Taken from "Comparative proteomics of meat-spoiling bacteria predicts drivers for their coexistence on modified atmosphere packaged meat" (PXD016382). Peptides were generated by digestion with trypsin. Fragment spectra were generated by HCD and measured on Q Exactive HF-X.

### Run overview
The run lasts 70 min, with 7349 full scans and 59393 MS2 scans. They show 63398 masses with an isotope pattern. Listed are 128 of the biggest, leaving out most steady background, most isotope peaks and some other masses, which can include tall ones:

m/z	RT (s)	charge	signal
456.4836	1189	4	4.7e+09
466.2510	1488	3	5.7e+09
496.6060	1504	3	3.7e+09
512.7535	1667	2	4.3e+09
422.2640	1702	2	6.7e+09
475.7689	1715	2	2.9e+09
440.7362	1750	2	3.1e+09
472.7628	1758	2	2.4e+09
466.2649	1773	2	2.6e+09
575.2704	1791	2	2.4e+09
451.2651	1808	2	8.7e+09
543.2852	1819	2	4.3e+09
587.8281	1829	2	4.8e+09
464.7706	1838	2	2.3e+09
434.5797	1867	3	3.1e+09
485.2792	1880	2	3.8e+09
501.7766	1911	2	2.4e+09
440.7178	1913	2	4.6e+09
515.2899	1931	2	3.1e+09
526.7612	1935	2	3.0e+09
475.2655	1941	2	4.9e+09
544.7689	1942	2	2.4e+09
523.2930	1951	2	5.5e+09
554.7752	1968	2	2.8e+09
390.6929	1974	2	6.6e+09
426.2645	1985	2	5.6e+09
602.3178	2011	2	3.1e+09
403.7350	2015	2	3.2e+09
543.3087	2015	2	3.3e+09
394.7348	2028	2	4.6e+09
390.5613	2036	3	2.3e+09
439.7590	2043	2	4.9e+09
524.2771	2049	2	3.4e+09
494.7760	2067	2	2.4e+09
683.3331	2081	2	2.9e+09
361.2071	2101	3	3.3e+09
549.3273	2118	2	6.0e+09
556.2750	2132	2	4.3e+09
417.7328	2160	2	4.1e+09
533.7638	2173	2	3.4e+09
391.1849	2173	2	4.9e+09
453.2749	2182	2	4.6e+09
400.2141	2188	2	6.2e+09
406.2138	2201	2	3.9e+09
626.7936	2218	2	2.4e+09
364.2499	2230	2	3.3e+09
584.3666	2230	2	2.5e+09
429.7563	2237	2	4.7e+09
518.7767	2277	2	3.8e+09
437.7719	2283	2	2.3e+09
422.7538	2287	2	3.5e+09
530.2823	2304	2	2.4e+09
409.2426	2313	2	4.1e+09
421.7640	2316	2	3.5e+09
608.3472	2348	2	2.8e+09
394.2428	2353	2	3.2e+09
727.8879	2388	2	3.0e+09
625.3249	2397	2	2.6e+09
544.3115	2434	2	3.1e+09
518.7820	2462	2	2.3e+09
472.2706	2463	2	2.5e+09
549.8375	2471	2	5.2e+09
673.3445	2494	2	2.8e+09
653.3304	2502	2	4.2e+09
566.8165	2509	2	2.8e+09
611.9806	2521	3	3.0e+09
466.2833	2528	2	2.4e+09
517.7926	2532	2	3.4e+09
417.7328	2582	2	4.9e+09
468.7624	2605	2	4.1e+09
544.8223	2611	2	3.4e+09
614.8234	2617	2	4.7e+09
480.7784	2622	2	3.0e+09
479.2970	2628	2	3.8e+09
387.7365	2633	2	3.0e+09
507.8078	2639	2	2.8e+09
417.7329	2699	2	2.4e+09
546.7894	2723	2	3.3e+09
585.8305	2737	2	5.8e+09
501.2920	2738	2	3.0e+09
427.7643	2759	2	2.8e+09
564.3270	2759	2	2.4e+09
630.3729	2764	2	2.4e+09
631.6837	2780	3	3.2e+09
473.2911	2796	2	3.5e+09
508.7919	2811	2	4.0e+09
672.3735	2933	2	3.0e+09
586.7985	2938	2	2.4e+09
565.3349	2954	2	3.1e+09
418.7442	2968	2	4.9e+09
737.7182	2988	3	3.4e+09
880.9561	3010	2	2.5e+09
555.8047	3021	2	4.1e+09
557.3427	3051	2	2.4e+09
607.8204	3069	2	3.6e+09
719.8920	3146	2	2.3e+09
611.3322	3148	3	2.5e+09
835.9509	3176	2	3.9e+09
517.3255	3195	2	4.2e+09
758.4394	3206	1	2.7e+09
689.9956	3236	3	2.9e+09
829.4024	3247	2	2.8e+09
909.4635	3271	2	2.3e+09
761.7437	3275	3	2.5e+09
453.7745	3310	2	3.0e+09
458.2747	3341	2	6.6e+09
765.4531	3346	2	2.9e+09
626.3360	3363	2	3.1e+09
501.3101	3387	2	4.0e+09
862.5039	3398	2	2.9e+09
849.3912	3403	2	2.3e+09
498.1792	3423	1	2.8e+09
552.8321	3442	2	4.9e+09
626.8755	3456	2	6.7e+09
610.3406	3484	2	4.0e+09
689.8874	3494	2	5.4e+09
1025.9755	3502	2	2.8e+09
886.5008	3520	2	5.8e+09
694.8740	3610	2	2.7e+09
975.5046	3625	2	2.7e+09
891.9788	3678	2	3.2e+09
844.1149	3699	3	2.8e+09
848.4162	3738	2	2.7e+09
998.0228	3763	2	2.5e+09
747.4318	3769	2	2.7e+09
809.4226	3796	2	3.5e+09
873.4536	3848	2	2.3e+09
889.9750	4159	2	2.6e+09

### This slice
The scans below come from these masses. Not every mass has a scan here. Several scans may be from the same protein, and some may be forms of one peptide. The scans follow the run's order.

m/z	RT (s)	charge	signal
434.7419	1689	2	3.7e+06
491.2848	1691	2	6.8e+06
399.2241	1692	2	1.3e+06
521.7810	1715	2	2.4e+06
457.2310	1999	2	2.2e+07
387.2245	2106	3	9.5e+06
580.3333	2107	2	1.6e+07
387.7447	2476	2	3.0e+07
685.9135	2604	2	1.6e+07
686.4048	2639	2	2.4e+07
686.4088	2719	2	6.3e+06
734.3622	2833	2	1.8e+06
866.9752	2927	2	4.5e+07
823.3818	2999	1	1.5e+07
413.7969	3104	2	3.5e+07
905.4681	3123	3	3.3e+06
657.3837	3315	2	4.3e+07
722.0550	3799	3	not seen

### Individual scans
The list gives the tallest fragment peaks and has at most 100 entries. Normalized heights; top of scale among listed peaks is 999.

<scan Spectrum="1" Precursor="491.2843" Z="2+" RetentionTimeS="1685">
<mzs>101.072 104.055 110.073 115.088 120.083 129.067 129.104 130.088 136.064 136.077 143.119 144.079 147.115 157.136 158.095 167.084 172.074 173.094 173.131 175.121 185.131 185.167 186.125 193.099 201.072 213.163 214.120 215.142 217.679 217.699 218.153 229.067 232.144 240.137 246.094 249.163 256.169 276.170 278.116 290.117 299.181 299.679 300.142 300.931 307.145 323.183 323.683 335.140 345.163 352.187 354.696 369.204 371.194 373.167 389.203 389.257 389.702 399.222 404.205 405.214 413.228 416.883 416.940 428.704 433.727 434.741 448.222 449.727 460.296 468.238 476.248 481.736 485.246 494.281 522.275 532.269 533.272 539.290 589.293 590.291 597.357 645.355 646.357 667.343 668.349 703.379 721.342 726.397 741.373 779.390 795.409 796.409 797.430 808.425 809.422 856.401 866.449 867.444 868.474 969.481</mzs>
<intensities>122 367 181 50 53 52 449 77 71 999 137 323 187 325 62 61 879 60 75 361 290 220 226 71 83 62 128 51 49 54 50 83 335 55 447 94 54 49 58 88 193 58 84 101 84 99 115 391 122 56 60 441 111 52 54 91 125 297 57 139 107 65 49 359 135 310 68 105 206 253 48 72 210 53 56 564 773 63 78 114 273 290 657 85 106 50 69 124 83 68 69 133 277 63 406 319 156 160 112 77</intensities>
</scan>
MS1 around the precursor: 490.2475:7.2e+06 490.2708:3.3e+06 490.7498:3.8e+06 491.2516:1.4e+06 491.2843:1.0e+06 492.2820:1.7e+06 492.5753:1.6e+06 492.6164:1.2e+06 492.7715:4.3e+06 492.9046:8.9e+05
Fragment assignments: H immonium 110.073; a2+ 157.136; y1-NH3+ 158.095; y1+ 175.121; b2+ 185.131; b3+ 256.169; y2+ 276.170; y5++ 299.181; y6-H2O++ 354.696; y3+ 389.257; y7++ 399.222; y8++ 434.741; y4+ 460.296; a5+ 494.281; b5+ 522.275; y5+ 597.357; y6+ 726.397; y7+ 797.430; y8+ 868.474
Peptide call: LAAEHALTR
Probability: 99%
Protein: Energy-coupling factor transporter ATP-binding protein EcfA2 (C122C_0223, A0A9Q3SXX6)

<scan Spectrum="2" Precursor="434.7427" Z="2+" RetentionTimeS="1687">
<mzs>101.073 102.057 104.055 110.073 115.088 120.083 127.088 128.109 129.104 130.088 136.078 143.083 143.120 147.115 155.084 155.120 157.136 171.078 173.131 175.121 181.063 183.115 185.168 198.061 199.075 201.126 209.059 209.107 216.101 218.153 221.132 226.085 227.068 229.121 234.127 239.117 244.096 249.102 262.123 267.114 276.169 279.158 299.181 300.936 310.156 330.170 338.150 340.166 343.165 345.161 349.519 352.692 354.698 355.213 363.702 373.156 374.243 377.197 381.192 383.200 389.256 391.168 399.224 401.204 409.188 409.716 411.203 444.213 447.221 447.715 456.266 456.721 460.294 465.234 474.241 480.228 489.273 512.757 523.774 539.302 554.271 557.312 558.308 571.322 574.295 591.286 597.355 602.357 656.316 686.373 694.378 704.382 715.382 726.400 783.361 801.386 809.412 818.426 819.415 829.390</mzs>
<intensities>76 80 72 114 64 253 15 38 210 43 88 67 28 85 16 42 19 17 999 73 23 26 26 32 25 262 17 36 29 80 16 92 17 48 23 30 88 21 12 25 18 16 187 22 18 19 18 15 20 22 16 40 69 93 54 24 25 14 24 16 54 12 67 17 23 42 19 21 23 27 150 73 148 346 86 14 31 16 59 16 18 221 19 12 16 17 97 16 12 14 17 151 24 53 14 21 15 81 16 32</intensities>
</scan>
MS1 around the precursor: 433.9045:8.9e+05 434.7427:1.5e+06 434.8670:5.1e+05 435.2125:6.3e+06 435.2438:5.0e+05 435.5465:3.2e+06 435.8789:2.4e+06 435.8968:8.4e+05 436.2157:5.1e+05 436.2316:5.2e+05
Relative to scan 1, the neutral mass is about 113.08 Da lighter. The two peak together, so the shorter may have broken off the longer in the ion source. The peaks in common include that scan's y1+, y2+, y3+, y4+, y5+, y5++, y6+ and y7++. Moved by the same mass: scan 1's b3+ to 143.083 (b2+ here), b5+ to 409.188 (b4+ here).
Fragment assignments: E immonium 102.057; H immonium 110.073; a2+ 115.088; b2+ 143.083; y1+ 175.121; y2+ 276.169; y5++ 299.181; y6-H2O++ 354.698; y6++ 363.702; a4+ 381.192; y3+ 389.256; y7++ 399.224; b4+ 409.188; y4+ 460.294; b5+ 480.228; y5+ 597.355; y6+ 726.400
Peptide call: AAEHALTR
Probability: 99%
Protein: Energy-coupling factor transporter ATP-binding protein EcfA2 (C122C_0223, A0A9Q3SXX6)

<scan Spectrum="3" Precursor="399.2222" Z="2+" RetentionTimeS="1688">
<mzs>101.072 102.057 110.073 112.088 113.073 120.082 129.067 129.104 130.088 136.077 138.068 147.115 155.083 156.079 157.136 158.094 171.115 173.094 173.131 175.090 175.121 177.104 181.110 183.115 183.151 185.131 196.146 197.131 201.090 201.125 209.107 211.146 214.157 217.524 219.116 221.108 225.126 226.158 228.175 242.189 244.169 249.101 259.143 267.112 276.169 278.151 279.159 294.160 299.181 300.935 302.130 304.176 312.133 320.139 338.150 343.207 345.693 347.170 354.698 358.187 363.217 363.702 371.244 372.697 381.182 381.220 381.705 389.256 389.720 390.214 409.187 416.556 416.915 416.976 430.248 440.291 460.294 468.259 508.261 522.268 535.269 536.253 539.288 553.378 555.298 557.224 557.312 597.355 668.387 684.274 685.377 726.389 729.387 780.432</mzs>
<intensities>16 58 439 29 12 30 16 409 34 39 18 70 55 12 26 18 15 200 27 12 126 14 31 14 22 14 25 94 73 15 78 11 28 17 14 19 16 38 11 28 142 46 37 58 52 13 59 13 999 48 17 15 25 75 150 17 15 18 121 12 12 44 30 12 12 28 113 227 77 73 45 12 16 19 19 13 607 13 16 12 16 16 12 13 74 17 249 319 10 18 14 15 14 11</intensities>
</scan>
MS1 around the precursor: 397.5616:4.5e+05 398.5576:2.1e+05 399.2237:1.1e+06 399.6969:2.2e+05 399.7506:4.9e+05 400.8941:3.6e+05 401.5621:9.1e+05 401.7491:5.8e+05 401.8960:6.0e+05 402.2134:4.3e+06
Relative to scan 2, the neutral mass is about 71.04 Da lighter. Shared peaks include scan 2's y1+, y2+, y3+, y4+, y5+, y5++, y6+ and y6++. Shifted by that mass: that scan's b4+ to 338.150 (b3+ here), b5+ to 409.187 (b4+ here).
Fragment assignments: E immonium 102.057; H immonium 110.073; R-NH3 immonium 112.088; int. AL-CO 157.136; y1-NH3+ 158.094; a2+ 173.094; y1+ 175.121; int. HA-CO 181.110; int. AL 185.131; b2+ 201.090; int. HA 209.107; int. EH-H2O 249.101; y2-NH3+ 259.143; int. EH 267.112; y2+ 276.169; y5++ 299.181; b3-H2O+ 320.139; b3+ 338.150; y6-H2O++ 354.698; y6++ 363.702; y3-H2O+ 371.244; y3+ 389.256; prec-H2O++ 390.214; b4+ 409.187; y4+ 460.294; b5+ 522.268; y5+ 597.355; y6+ 726.389
Peptide call: AEHALTR
Probability: 99%
Protein: Energy-coupling factor transporter ATP-binding protein EcfA2 (C122C_0223, A0A9Q3SXX6)

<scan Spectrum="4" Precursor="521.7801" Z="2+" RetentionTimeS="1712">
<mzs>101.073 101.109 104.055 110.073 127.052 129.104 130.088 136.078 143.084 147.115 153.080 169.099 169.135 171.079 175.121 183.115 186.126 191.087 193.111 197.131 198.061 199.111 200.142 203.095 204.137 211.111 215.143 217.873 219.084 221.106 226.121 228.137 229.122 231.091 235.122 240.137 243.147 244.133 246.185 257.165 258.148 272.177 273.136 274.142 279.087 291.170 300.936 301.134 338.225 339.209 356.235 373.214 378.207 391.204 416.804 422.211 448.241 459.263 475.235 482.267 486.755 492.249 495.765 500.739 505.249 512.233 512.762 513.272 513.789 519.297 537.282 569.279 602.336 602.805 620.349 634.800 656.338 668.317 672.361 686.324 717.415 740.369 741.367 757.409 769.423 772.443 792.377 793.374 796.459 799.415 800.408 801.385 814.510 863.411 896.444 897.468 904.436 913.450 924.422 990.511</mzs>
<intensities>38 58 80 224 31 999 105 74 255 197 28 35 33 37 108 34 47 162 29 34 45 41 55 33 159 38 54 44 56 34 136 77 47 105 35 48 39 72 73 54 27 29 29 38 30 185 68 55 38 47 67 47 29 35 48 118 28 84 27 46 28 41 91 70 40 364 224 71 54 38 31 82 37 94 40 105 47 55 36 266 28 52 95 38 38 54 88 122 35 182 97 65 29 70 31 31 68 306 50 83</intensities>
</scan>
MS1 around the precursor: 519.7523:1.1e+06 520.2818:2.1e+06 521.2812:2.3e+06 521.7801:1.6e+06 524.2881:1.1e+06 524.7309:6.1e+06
Fragment assignments: a1+ 101.109; M immonium 104.055; y1-H2O+ 129.104; y1-NH3+ 130.088; Y immonium 136.078; y1+ 147.115; y2-H2O+ 186.126; y4-NH3++ 203.095; y2+ 204.137; b2-NH3+ 226.121; b2+ 243.147; y3-NH3+ 274.142; y3+ 291.170; b3-H2O+ 338.225; b3-NH3+ 339.209; b3+ 356.235; int. IYT 378.207; y7-H2O++ 391.204; y4+ 422.211; int. NIYT 492.249; y5-H2O+ 505.249; prec-NH3++ 512.762; b4+ 519.297; b5-H2O+ 602.336; b5+ 620.349; y6-H2O+ 668.317; y6+ 686.324; y7+ 799.415; y8-NH3+ 896.444; y8+ 913.450
Peptide call: KNIYTMSGK as its M+1 isotope
Probability: 99%
Protein: NADP-dependent malic enzyme (KIJ12_05630, A0A9Q3XUA9)

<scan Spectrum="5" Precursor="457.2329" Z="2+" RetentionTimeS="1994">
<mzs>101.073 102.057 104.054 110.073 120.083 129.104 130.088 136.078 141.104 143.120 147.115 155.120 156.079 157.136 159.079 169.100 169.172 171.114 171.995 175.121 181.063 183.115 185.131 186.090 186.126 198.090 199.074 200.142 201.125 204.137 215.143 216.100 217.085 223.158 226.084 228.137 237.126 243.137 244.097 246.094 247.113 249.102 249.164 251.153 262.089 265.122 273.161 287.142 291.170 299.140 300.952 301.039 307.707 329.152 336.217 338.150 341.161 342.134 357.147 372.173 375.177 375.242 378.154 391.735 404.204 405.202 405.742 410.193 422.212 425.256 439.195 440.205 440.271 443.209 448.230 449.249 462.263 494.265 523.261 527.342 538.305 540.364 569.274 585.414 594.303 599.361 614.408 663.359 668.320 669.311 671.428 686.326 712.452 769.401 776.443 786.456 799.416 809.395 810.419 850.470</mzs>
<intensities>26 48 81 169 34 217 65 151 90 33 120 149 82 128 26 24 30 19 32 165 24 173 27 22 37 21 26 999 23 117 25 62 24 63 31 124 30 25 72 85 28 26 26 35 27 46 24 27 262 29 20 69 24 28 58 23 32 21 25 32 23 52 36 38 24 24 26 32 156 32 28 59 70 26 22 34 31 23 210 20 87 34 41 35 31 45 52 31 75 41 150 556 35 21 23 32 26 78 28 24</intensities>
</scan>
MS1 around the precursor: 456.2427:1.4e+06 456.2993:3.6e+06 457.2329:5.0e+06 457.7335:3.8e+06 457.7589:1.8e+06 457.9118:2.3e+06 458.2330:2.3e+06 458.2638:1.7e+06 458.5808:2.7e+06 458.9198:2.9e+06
Fragment assignments: M immonium 104.054; y1-H2O+ 129.104; y1-NH3+ 130.088; Y immonium 136.078; y1+ 147.115; y2-H2O+ 186.126; a2+ 200.142; y2+ 204.137; b2+ 228.137; int. YT-CO 237.126; int. YT-H2O 247.113; int. YT 265.122; y3-H2O+ 273.161; y3+ 291.170; y4-H2O+ 404.204; y4+ 422.212; prec-H2O++ 448.230; y5+ 523.261; y6-H2O+ 668.320; y6+ 686.326; y7+ 799.416
Peptide call: NIYTMSGK
Probability: 99%
Protein: NADP-dependent malic enzyme (KIJ12_05630, A0A9Q3XUA9)

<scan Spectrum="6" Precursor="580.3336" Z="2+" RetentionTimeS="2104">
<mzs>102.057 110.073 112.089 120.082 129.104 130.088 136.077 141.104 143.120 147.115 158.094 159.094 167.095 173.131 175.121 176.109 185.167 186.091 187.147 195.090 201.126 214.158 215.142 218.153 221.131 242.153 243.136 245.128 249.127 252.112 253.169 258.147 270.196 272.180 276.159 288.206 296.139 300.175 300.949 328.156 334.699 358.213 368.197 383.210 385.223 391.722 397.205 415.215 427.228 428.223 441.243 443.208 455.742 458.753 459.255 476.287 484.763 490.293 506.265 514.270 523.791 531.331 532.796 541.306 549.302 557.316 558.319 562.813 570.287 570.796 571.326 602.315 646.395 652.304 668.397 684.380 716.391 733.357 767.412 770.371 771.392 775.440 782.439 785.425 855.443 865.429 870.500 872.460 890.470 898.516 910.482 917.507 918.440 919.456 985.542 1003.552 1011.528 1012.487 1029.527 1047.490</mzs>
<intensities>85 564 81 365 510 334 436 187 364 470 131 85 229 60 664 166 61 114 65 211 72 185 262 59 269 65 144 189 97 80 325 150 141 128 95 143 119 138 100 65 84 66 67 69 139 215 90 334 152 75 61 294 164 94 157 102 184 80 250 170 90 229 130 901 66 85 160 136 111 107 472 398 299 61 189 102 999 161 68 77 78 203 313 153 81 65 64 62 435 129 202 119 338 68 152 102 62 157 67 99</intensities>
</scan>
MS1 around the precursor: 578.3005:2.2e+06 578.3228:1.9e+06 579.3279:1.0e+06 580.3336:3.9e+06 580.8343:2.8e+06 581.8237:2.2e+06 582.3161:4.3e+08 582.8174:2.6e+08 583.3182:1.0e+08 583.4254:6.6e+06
Fragment assignments: E immonium 102.057; R-NH3 immonium 112.089; y1-NH3+ 158.094; y1+ 175.121; y2-NH3+ 245.128; b2-NH3+ 253.169; b2+ 270.196; y3-NH3+ 358.213; b3-NH3+ 368.197; b3+ 385.223; b8-NH3++ 441.243; y4+ 476.287; b9-NH3++ 484.763; b4+ 514.270; y9++ 523.791; prec-H2O++ 571.326; y6+ 646.395; b6+ 684.380; b7-H2O+ 767.412; y7+ 775.440; b7+ 785.425; y8-H2O+ 872.460; y8+ 890.470; b8+ 898.516; b9+ 985.542
Peptide call: LRDEGITLSR
Probability: 99%
Protein: Energy-coupling factor transporter ATP-binding protein EcfA2 (C122C_0223, A0A9Q3SXX6)

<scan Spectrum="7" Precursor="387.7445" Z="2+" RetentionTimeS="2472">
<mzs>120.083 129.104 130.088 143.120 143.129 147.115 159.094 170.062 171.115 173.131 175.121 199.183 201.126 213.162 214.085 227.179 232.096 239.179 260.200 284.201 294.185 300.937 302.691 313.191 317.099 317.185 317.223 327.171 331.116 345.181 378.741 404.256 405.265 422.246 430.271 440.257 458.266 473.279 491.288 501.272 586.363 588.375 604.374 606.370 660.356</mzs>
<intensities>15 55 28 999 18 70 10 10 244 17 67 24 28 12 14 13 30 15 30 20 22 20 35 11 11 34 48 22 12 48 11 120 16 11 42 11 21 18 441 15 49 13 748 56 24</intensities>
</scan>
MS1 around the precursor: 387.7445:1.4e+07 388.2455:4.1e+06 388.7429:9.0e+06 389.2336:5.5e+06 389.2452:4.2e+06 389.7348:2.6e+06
Fragment assignments: y1-H2O+ 129.104; y1-NH3+ 130.088; a2+ 143.120; y1+ 147.115; b2+ 171.115; int. LS-CO 173.131; int. LL-CO 199.183; int. LS 201.126; int. SSG-H2O 214.085; int. LL 227.179; int. SSG 232.096; y2+ 260.200; b3+ 284.201; y6++ 302.691; y3+ 317.223; int. LSSG 345.181; prec-H2O++ 378.741; y4+ 404.256; a5+ 430.271; b5-H2O+ 440.257; b5+ 458.266; y5-H2O+ 473.279; y5+ 491.288; y6-H2O+ 586.363; y6+ 604.374
Peptide call: GLLSSGLK
Probability: 99%
Protein: NADP-dependent malic enzyme (KIJ12_05630, A0A9Q3XUA9)

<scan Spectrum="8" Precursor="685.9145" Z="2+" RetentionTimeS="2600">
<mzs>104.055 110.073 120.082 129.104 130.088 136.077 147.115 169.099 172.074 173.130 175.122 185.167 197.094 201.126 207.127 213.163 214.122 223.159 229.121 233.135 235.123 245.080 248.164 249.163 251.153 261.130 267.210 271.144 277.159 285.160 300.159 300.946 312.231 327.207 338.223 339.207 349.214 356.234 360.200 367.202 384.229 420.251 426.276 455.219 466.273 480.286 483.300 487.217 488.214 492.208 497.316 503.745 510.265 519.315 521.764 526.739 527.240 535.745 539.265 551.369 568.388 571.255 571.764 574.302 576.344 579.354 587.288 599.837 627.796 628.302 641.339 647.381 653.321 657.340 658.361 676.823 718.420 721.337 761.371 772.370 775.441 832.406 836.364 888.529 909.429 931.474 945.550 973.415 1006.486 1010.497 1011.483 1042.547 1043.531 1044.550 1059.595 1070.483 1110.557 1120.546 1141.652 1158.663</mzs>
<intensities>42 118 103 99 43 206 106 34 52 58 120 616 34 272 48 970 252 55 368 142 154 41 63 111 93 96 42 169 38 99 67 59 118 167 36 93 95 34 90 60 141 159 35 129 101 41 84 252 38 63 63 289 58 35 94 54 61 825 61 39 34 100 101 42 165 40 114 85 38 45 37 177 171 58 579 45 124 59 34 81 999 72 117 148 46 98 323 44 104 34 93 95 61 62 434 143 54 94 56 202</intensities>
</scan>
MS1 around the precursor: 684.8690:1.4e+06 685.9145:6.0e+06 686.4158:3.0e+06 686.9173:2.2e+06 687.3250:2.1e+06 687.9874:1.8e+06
Fragment assignments: y1-H2O+ 129.104; y1-NH3+ 130.088; y1+ 147.115; a2+ 185.167; b2+ 213.163; y2+ 248.164; int. VNG 271.144; int. NGI 285.160; b3+ 312.231; y3+ 349.214; int. LVNG 384.229; y4+ 420.251; b4+ 426.276; b5-NH3+ 466.273; b5+ 483.300; y6+ 576.344; b6-NH3+ 579.354; y7+ 647.381; y8+ 718.420; y9+ 775.441; y10+ 888.529; y11+ 945.550; y12+ 1059.595; y13+ 1158.663
Peptide call: VLVNGIGAAGVATTK
Probability: 99%
Protein: NADP-dependent malic enzyme (KIJ12_05630, A0A9Q3XUA9)
Probable second peptide in the scan: VNLIVASHGDFAK (2+, m/z 685.88): b2+ 214.122; b3+ 327.207; y7+ 761.371; y8+ 832.406; y9+ 931.474

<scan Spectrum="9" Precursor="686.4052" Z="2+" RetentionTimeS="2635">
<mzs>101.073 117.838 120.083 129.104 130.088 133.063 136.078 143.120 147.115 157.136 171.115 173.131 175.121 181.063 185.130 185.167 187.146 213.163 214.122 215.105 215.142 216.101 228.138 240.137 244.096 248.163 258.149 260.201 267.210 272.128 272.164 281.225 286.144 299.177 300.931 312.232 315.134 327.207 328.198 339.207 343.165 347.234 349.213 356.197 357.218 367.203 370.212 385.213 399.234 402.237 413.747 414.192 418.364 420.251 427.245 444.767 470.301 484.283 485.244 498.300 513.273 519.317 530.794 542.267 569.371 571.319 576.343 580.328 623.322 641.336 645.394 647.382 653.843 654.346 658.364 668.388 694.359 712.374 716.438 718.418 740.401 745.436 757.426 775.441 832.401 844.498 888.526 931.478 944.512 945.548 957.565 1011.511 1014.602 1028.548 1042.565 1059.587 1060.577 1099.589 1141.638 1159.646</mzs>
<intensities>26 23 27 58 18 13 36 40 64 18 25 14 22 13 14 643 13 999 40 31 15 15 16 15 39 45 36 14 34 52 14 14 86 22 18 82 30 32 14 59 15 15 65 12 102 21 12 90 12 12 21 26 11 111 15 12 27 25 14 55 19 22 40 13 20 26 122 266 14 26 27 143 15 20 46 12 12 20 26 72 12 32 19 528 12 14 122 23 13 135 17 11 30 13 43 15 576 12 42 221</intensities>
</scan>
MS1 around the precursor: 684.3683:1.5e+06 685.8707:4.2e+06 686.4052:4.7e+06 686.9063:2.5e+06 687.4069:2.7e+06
Relative to scan 8, this peptide measures about 0.98 Da heavier. The peaks in common include that scan's y3+, y4+, y6+, y7+, y8+, y9+, y10+ and y11+. Moved by the same mass: that scan's b5+ to 484.283, y12+ to 1060.577, y13+ to 1159.646.
Fragment assignments: y1-H2O+ 129.104; y1-NH3+ 130.088; int. GI-CO 143.120; y1+ 147.115; int. GI 171.115; a2+ 185.167; b2+ 213.163; int. VN(+0.98) 215.105; int. GIG 228.138; y2+ 248.163; int. VN(+0.98)G 272.128; int. VAT 272.164; int. N(+0.98)GI 286.144; int. GIGA 299.177; b3+ 312.232; int. N(+0.98)GIG 343.165; y3+ 349.213; int. LVN(+0.98)G 385.213; y4-H2O+ 402.237; y4+ 420.251; y10++ 444.767; b5+ 484.283; y5+ 519.317; y12++ 530.794; y13-H2O++ 571.319; y6+ 576.343; y13++ 580.328; y7+ 647.382; y8+ 718.418; y9-H2O+ 757.426; y9+ 775.441; y10+ 888.526; y11+ 945.548; y12-H2O+ 1042.565; y12+ 1060.577; y13-H2O+ 1141.638; y13+ 1159.646
Peptide call: VLVN(+0.98)GIGAAGVATTK
Probability: 99%
Protein: NADP-dependent malic enzyme (KIJ12_05630, A0A9Q3XUA9)

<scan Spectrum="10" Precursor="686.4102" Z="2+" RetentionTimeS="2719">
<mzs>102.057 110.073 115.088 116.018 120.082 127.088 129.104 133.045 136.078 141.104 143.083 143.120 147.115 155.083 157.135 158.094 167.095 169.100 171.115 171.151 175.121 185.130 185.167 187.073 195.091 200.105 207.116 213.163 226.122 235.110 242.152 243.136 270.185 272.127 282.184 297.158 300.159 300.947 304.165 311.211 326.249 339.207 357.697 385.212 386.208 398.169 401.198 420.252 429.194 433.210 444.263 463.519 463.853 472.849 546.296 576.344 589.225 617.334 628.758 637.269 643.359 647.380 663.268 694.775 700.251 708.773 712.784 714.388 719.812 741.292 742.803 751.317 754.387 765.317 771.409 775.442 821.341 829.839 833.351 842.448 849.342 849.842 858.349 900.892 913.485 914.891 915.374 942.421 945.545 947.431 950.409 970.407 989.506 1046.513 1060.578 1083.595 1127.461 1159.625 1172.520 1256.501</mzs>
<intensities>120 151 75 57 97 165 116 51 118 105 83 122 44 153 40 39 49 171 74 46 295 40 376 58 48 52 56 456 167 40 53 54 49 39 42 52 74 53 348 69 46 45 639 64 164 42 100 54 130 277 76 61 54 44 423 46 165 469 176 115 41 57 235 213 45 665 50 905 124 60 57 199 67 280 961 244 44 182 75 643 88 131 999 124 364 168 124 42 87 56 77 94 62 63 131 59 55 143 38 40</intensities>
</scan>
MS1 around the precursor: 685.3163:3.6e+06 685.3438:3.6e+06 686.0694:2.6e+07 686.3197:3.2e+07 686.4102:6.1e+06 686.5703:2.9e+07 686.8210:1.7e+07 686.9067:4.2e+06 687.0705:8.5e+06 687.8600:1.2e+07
Same precursor as scan 9. Shared peaks include that scan's b2+, y1+, y4+, y6+, y7+, y9+, y11+ and y12+.
Fragment assignments: y1-H2O+ 129.104; y1+ 147.115; a2+ 185.167; b2+ 213.163; y4+ 420.252; y6+ 576.344; y7+ 647.380; y9+ 775.442; y11+ 945.545; y12+ 1060.578
Peptide call: VLVN(+0.98)GIGAAGVATTK
Probability: 70%
Protein: NADP-dependent malic enzyme (KIJ12_05630, A0A9Q3XUA9), if the peptide is right

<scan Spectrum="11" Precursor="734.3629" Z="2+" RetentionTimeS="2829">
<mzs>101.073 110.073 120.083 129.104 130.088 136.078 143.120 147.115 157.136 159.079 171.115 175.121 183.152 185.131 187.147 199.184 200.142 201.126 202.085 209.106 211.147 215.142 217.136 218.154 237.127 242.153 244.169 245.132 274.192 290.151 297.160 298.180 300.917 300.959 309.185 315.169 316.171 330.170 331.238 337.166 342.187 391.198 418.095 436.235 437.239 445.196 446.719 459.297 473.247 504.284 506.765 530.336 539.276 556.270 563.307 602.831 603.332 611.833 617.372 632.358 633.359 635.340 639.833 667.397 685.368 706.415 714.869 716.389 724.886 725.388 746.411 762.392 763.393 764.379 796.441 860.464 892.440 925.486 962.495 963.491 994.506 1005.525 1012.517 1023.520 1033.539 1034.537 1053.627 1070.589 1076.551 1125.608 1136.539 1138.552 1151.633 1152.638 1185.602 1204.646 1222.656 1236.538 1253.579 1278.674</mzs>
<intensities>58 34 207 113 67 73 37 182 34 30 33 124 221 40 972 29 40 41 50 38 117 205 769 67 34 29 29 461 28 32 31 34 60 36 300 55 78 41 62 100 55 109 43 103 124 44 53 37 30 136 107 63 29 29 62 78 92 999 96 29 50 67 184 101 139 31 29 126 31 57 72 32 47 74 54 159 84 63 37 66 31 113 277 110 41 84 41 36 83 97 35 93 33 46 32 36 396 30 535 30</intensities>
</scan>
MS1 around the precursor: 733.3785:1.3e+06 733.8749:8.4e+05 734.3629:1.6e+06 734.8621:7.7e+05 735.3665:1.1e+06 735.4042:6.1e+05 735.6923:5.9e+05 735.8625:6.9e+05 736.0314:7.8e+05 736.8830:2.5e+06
Fragment assignments: Y immonium 136.078; y1+ 175.121; a2+ 187.147; b2+ 215.142; y2+ 290.151; b3+ 330.170; y3+ 391.198; b4+ 445.196; y4+ 504.284; y5+ 617.372; y6+ 746.411; y7+ 860.464; y8+ 1023.520; y9+ 1138.552; y10+ 1253.579
Peptide call: TIDDYNEILTDR
Probability: 99%
Protein: GNAT family N-acetyltransferase (KIJ12_00505, A0A9Q3SVF4)

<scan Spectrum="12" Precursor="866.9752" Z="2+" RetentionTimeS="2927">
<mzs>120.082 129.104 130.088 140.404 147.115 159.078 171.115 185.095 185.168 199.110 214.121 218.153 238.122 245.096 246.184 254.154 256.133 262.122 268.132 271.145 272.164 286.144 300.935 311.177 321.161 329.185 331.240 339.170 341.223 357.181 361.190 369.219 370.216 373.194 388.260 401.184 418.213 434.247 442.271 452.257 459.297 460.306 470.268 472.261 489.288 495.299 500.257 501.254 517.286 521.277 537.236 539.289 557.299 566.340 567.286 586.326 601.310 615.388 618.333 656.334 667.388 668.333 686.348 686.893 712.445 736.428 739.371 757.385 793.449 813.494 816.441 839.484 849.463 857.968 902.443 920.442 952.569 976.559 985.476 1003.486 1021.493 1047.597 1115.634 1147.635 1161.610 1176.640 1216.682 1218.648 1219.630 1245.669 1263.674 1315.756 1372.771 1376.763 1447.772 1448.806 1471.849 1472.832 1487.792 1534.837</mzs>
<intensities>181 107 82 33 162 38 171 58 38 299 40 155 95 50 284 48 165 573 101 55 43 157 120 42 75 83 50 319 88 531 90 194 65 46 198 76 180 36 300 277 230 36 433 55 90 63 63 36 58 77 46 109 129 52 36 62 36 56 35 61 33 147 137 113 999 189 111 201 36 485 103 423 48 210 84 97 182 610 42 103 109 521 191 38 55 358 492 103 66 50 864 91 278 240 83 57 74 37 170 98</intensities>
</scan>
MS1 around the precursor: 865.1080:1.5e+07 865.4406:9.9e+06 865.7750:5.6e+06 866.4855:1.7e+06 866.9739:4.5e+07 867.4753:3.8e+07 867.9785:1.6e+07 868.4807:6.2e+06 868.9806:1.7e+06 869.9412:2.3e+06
Fragment assignments: y1-H2O+ 129.104; y1-NH3+ 130.088; y1+ 147.115; int. SA 159.078; a2+ 171.115; int. PS 185.095; b2+ 199.110; y2+ 218.153; int. PSA-H2O 238.122; int. PGV 254.154; int. PSA 256.133; b3-H2O+ 268.132; int. SAL 272.164; b3+ 286.144; a4+ 329.185; y3+ 331.240; b4-H2O+ 339.170; int. VAGL 341.223; b4+ 357.181; int. PSAL 369.219; y4+ 388.260; y5-NH3+ 442.271; b5-H2O+ 452.257; y5+ 459.297; b5+ 470.268; int. PGVAGL 495.299; b6-H2O+ 539.289; b6+ 557.299; y7+ 615.388; b7-H2O+ 668.333; b7+ 686.348; y8+ 712.445; b8-H2O+ 739.371; b8+ 757.385; y9+ 813.494; y17++ 816.441; prec-H2O++ 857.968; b9-H2O+ 902.443; b9+ 920.442; y10+ 976.559; b10-H2O+ 1003.486; b10+ 1021.493; y11+ 1047.597; y12+ 1176.640; y13-H2O+ 1245.669; y13+ 1263.674; y14+ 1376.763; y16+ 1534.837
Peptide call: TPSALSEAYTPGVAGLAK
Probability: 99%
Protein: NADP-dependent malic enzyme (KIJ12_05630, A0A9Q3XUA9)
Probable second peptide in the scan: FNVGVTYLPRPQDVK (2+, m/z 866.98): y2+ 246.184; b2+ 262.122; b3+ 361.190; b4+ 418.213; b5+ 517.286; y5+ 586.326; b6+ 618.333; y7+ 839.484; y8+ 952.569; y9+ 1115.634; b10+ 1147.635; y10+ 1216.682; y11+ 1315.756; y12+ 1372.771; y13+ 1471.849; b13+ 1487.792

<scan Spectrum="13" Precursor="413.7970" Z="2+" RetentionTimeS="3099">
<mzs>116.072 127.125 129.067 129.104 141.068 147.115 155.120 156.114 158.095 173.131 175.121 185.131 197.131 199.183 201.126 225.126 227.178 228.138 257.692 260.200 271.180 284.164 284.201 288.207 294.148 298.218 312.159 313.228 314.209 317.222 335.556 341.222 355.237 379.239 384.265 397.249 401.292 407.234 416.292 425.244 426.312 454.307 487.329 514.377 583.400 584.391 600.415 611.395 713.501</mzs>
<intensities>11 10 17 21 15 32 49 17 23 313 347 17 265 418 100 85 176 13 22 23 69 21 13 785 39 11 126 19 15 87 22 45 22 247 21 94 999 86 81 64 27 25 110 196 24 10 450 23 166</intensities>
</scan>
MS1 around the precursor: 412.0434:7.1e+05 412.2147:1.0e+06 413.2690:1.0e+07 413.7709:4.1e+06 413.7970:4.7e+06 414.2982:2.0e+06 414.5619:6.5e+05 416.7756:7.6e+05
Fragment assignments: y1-H2O+ 129.104; y1+ 147.115; a2+ 199.183; b2+ 227.178; int. AVG 228.138; y2+ 260.200; int. LAV 284.201; int. LLA 298.218; y3+ 317.222; int. LAVG 341.222; y4+ 416.292; y5+ 487.329; y6+ 600.415; y7+ 713.501
Peptide call: ILLAVGLK
Probability: 99%
Protein: NADP-dependent malic enzyme (KIJ12_05630, A0A9Q3XUA9)

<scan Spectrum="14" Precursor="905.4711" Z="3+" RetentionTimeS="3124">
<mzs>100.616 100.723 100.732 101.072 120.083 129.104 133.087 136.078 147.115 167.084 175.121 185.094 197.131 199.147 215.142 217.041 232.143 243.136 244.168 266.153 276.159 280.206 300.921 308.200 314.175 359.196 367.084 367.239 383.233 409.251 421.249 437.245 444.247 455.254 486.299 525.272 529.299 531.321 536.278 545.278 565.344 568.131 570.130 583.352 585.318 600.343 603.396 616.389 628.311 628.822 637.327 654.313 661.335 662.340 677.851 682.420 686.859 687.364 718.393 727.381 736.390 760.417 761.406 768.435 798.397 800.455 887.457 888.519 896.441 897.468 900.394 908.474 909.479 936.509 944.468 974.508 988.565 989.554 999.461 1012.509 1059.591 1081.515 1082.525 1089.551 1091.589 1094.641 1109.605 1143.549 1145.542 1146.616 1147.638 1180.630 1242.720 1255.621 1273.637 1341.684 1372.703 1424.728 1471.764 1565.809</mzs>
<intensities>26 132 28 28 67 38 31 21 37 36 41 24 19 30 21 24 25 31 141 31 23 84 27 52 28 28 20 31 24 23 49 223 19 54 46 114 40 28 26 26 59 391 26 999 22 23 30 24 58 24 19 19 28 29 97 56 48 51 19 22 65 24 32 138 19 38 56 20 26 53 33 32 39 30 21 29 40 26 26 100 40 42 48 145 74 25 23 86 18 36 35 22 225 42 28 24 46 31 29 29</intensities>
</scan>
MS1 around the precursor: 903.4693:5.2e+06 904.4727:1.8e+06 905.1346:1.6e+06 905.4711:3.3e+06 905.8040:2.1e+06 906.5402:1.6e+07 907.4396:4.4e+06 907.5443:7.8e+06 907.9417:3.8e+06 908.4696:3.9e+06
Fragment assignments: y1-H2O+ 129.104; y1+ 147.115; y2+ 244.168; y3+ 359.196; int. PSVV 383.233; b9++ 444.247; y4-NH3+ 455.254; int. PAAGLD 525.272; b5+ 529.299; b11-H2O++ 536.278; b11++ 545.278; y6+ 600.343; b13-H2O++ 628.311; b13++ 637.327; y13-H2O++ 662.340; b14-H2O++ 677.851; b14++ 686.859; b7+ 687.364; b15-H2O++ 727.381; b15++ 736.390; y8+ 768.435; b8+ 800.455; y9+ 897.468; b10+ 974.508; y10+ 1012.509; b11+ 1089.551; y11+ 1143.549; b13-H2O+ 1255.621; b13+ 1273.637; y13+ 1341.684; b14+ 1372.703; b15+ 1471.764
Peptide call: RVAMAGTLSSDPSVVVMDEPAAGLDPK as its M+1 isotope
Probability: 99%
Protein: Energy-coupling factor transporter ATP-binding protein EcfA2 (C122C_0223, A0A9Q3SXX6)

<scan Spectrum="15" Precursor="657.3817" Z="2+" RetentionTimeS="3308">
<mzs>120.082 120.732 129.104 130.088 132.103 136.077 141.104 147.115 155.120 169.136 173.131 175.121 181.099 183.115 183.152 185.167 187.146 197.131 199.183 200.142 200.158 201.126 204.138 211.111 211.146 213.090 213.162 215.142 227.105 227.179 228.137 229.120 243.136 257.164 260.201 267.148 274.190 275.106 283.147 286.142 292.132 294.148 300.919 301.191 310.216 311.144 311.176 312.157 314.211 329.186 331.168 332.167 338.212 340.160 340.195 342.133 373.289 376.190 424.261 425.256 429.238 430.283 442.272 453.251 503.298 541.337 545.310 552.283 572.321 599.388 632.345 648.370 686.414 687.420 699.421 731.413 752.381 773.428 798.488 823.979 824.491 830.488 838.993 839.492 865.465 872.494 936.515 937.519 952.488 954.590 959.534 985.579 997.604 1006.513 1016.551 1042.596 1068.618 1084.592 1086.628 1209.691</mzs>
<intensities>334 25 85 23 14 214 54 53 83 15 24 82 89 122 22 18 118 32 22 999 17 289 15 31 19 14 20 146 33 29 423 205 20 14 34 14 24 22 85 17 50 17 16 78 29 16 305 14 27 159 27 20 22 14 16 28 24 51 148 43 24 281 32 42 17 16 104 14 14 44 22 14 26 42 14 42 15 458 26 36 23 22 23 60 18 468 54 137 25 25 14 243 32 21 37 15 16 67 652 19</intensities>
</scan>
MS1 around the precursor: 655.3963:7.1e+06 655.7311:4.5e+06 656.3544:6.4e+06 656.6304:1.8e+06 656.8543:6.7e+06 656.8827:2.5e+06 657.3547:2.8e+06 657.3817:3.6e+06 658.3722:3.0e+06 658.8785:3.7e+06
Fragment assignments: y1+ 175.121; int. LV-CO 185.167; int. IT-CO 187.146; int. IT-H2O 197.131; a2+ 200.142; b2-NH3+ 211.111; int. LV 213.162; int. IT 215.142; b2+ 228.137; int. DI 229.120; y2-NH3+ 257.164; y2+ 274.190; int. IDG 286.142; a3+ 301.191; b3-H2O+ 311.176; b3-NH3+ 312.157; int. TLV 314.211; b3+ 329.186; b4-H2O+ 424.261; int. TLVD 429.238; y4+ 430.283; b4+ 442.272; b5+ 541.337; y5+ 545.310; y7+ 773.428; y8+ 872.494; y9+ 985.579; y10-H2O+ 1068.618; y10+ 1086.628
Peptide call: NITLVDIDGVVR
Probability: 99%
Protein: NADP-dependent malic enzyme (KIJ12_05630, A0A9Q3XUA9)
Probable second peptide in the scan: LSVGEVVEGTVAR (2+, m/z 658.37): b2+ 201.126; y5+ 503.298; y6+ 632.345; y7+ 731.413; y8+ 830.488; y10+ 1016.551

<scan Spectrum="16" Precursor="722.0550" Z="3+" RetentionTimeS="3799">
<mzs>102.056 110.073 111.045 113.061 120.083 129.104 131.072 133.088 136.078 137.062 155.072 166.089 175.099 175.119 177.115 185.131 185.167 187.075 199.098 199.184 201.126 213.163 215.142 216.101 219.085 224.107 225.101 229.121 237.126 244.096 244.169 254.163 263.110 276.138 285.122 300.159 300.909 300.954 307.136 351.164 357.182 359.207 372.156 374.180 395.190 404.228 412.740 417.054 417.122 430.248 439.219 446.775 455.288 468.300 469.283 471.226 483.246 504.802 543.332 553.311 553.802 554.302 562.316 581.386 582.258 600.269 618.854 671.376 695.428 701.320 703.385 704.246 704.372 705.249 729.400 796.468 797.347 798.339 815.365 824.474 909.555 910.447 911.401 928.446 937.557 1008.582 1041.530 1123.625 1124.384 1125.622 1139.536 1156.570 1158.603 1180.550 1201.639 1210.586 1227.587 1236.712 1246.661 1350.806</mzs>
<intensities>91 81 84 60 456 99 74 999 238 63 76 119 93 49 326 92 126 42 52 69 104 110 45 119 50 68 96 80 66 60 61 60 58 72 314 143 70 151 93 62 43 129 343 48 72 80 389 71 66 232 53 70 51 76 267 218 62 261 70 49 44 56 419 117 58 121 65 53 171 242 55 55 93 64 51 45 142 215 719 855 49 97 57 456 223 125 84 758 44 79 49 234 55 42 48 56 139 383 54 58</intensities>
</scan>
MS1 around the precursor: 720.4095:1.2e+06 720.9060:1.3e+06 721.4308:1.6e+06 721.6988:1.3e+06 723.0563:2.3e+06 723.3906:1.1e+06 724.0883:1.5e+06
Fragment assignments: E immonium 102.056; H immonium 110.073; int. LA 185.131; int. AD 187.075; int. DL-CO 201.126; int. LT 215.142; int. NT 216.101; int. SH 225.101; int. DL 229.121; int. NE 244.096; b2+ 254.163; y2+ 285.122; int. LAD 300.159; y6++ 351.164; int. LNE 357.182; y3+ 372.156; b7-NH3++ 404.228; b7++ 412.740; b4+ 468.300; b8++ 469.283; y4+ 471.226; b9++ 504.802; b10-H2O++ 553.311; b10-NH3++ 553.802; b10-NH3++ isotope 554.302; b10++ 562.316; b5+ 581.386; y5-H2O+ 582.258; y5+ 600.269; b11++ 618.854; b6+ 695.428; y6+ 701.320; y7-H2O+ 797.347; y7-NH3+ 798.339; y7+ 815.365; b7+ 824.474; y8-H2O+ 910.447; y8+ 928.446; b8+ 937.557; y9+ 1041.530; b10+ 1123.625; y10-NH3+ 1139.536; y10+ 1156.570; y11-NH3+ 1210.586; y11+ 1227.587; b11+ 1236.712
Peptide call: RPLTLNELADLINTEVSHE
Probability: 99%
Protein: Energy-coupling factor transporter ATP-binding protein EcfA2 (C122C_0223, A0A9Q3SXX6)

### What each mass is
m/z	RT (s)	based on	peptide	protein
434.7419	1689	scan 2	AAEHALTR	Energy-coupling factor transporter ATP-binding protein EcfA2 (A0A9Q3SXX6)
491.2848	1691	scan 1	LAAEHALTR	Energy-coupling factor transporter ATP-binding protein EcfA2 (A0A9Q3SXX6)
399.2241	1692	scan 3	AEHALTR	Energy-coupling factor transporter ATP-binding protein EcfA2 (A0A9Q3SXX6)
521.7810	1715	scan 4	KNIYTMSGK as its M+1 isotope	NADP-dependent malic enzyme (A0A9Q3XUA9)
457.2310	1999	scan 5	NIYTMSGK	NADP-dependent malic enzyme (A0A9Q3XUA9)
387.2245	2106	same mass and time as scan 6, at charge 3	LRDEGITLSR	Energy-coupling factor transporter ATP-binding protein EcfA2 (A0A9Q3SXX6)
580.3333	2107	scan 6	LRDEGITLSR	Energy-coupling factor transporter ATP-binding protein EcfA2 (A0A9Q3SXX6)
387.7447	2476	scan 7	GLLSSGLK	NADP-dependent malic enzyme (A0A9Q3XUA9)
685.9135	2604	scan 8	VLVNGIGAAGVATTK	NADP-dependent malic enzyme (A0A9Q3XUA9)
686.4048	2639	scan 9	VLVN(+0.98)GIGAAGVATTK	NADP-dependent malic enzyme (A0A9Q3XUA9)
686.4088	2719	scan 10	VLVN(+0.98)GIGAAGVATTK (uncertain)	NADP-dependent malic enzyme (A0A9Q3XUA9), if the peptide is right
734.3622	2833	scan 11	TIDDYNEILTDR	GNAT family N-acetyltransferase (A0A9Q3SVF4)
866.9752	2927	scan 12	TPSALSEAYTPGVAGLAK	NADP-dependent malic enzyme (A0A9Q3XUA9)
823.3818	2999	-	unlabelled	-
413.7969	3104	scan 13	ILLAVGLK	NADP-dependent malic enzyme (A0A9Q3XUA9)
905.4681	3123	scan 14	RVAMAGTLSSDPSVVVMDEPAAGLDPK as its M+1 isotope	Energy-coupling factor transporter ATP-binding protein EcfA2 (A0A9Q3SXX6)
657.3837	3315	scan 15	NITLVDIDGVVR	NADP-dependent malic enzyme (A0A9Q3XUA9)
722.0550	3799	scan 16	RPLTLNELADLINTEVSHE	Energy-coupling factor transporter ATP-binding protein EcfA2 (A0A9Q3SXX6)

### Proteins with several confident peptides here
- Scans 1, 2, 3, 6, 14 and 16: 6 peptides of Energy-coupling factor transporter ATP-binding protein EcfA2 (C122C_0223, A0A9Q3SXX6). These scans cover residues 123-131, 153-179 and 257-285 of its 285 residues.
- Scans 4, 5, 7, 8, 9, 12, 13 and 15: 7 peptides of NADP-dependent malic enzyme (KIJ12_05630, A0A9Q3XUA9). These scans cover residues 28-45, 54-62, 187-221 and 325-332 of its 385 residues. Scan 10 may belong here too.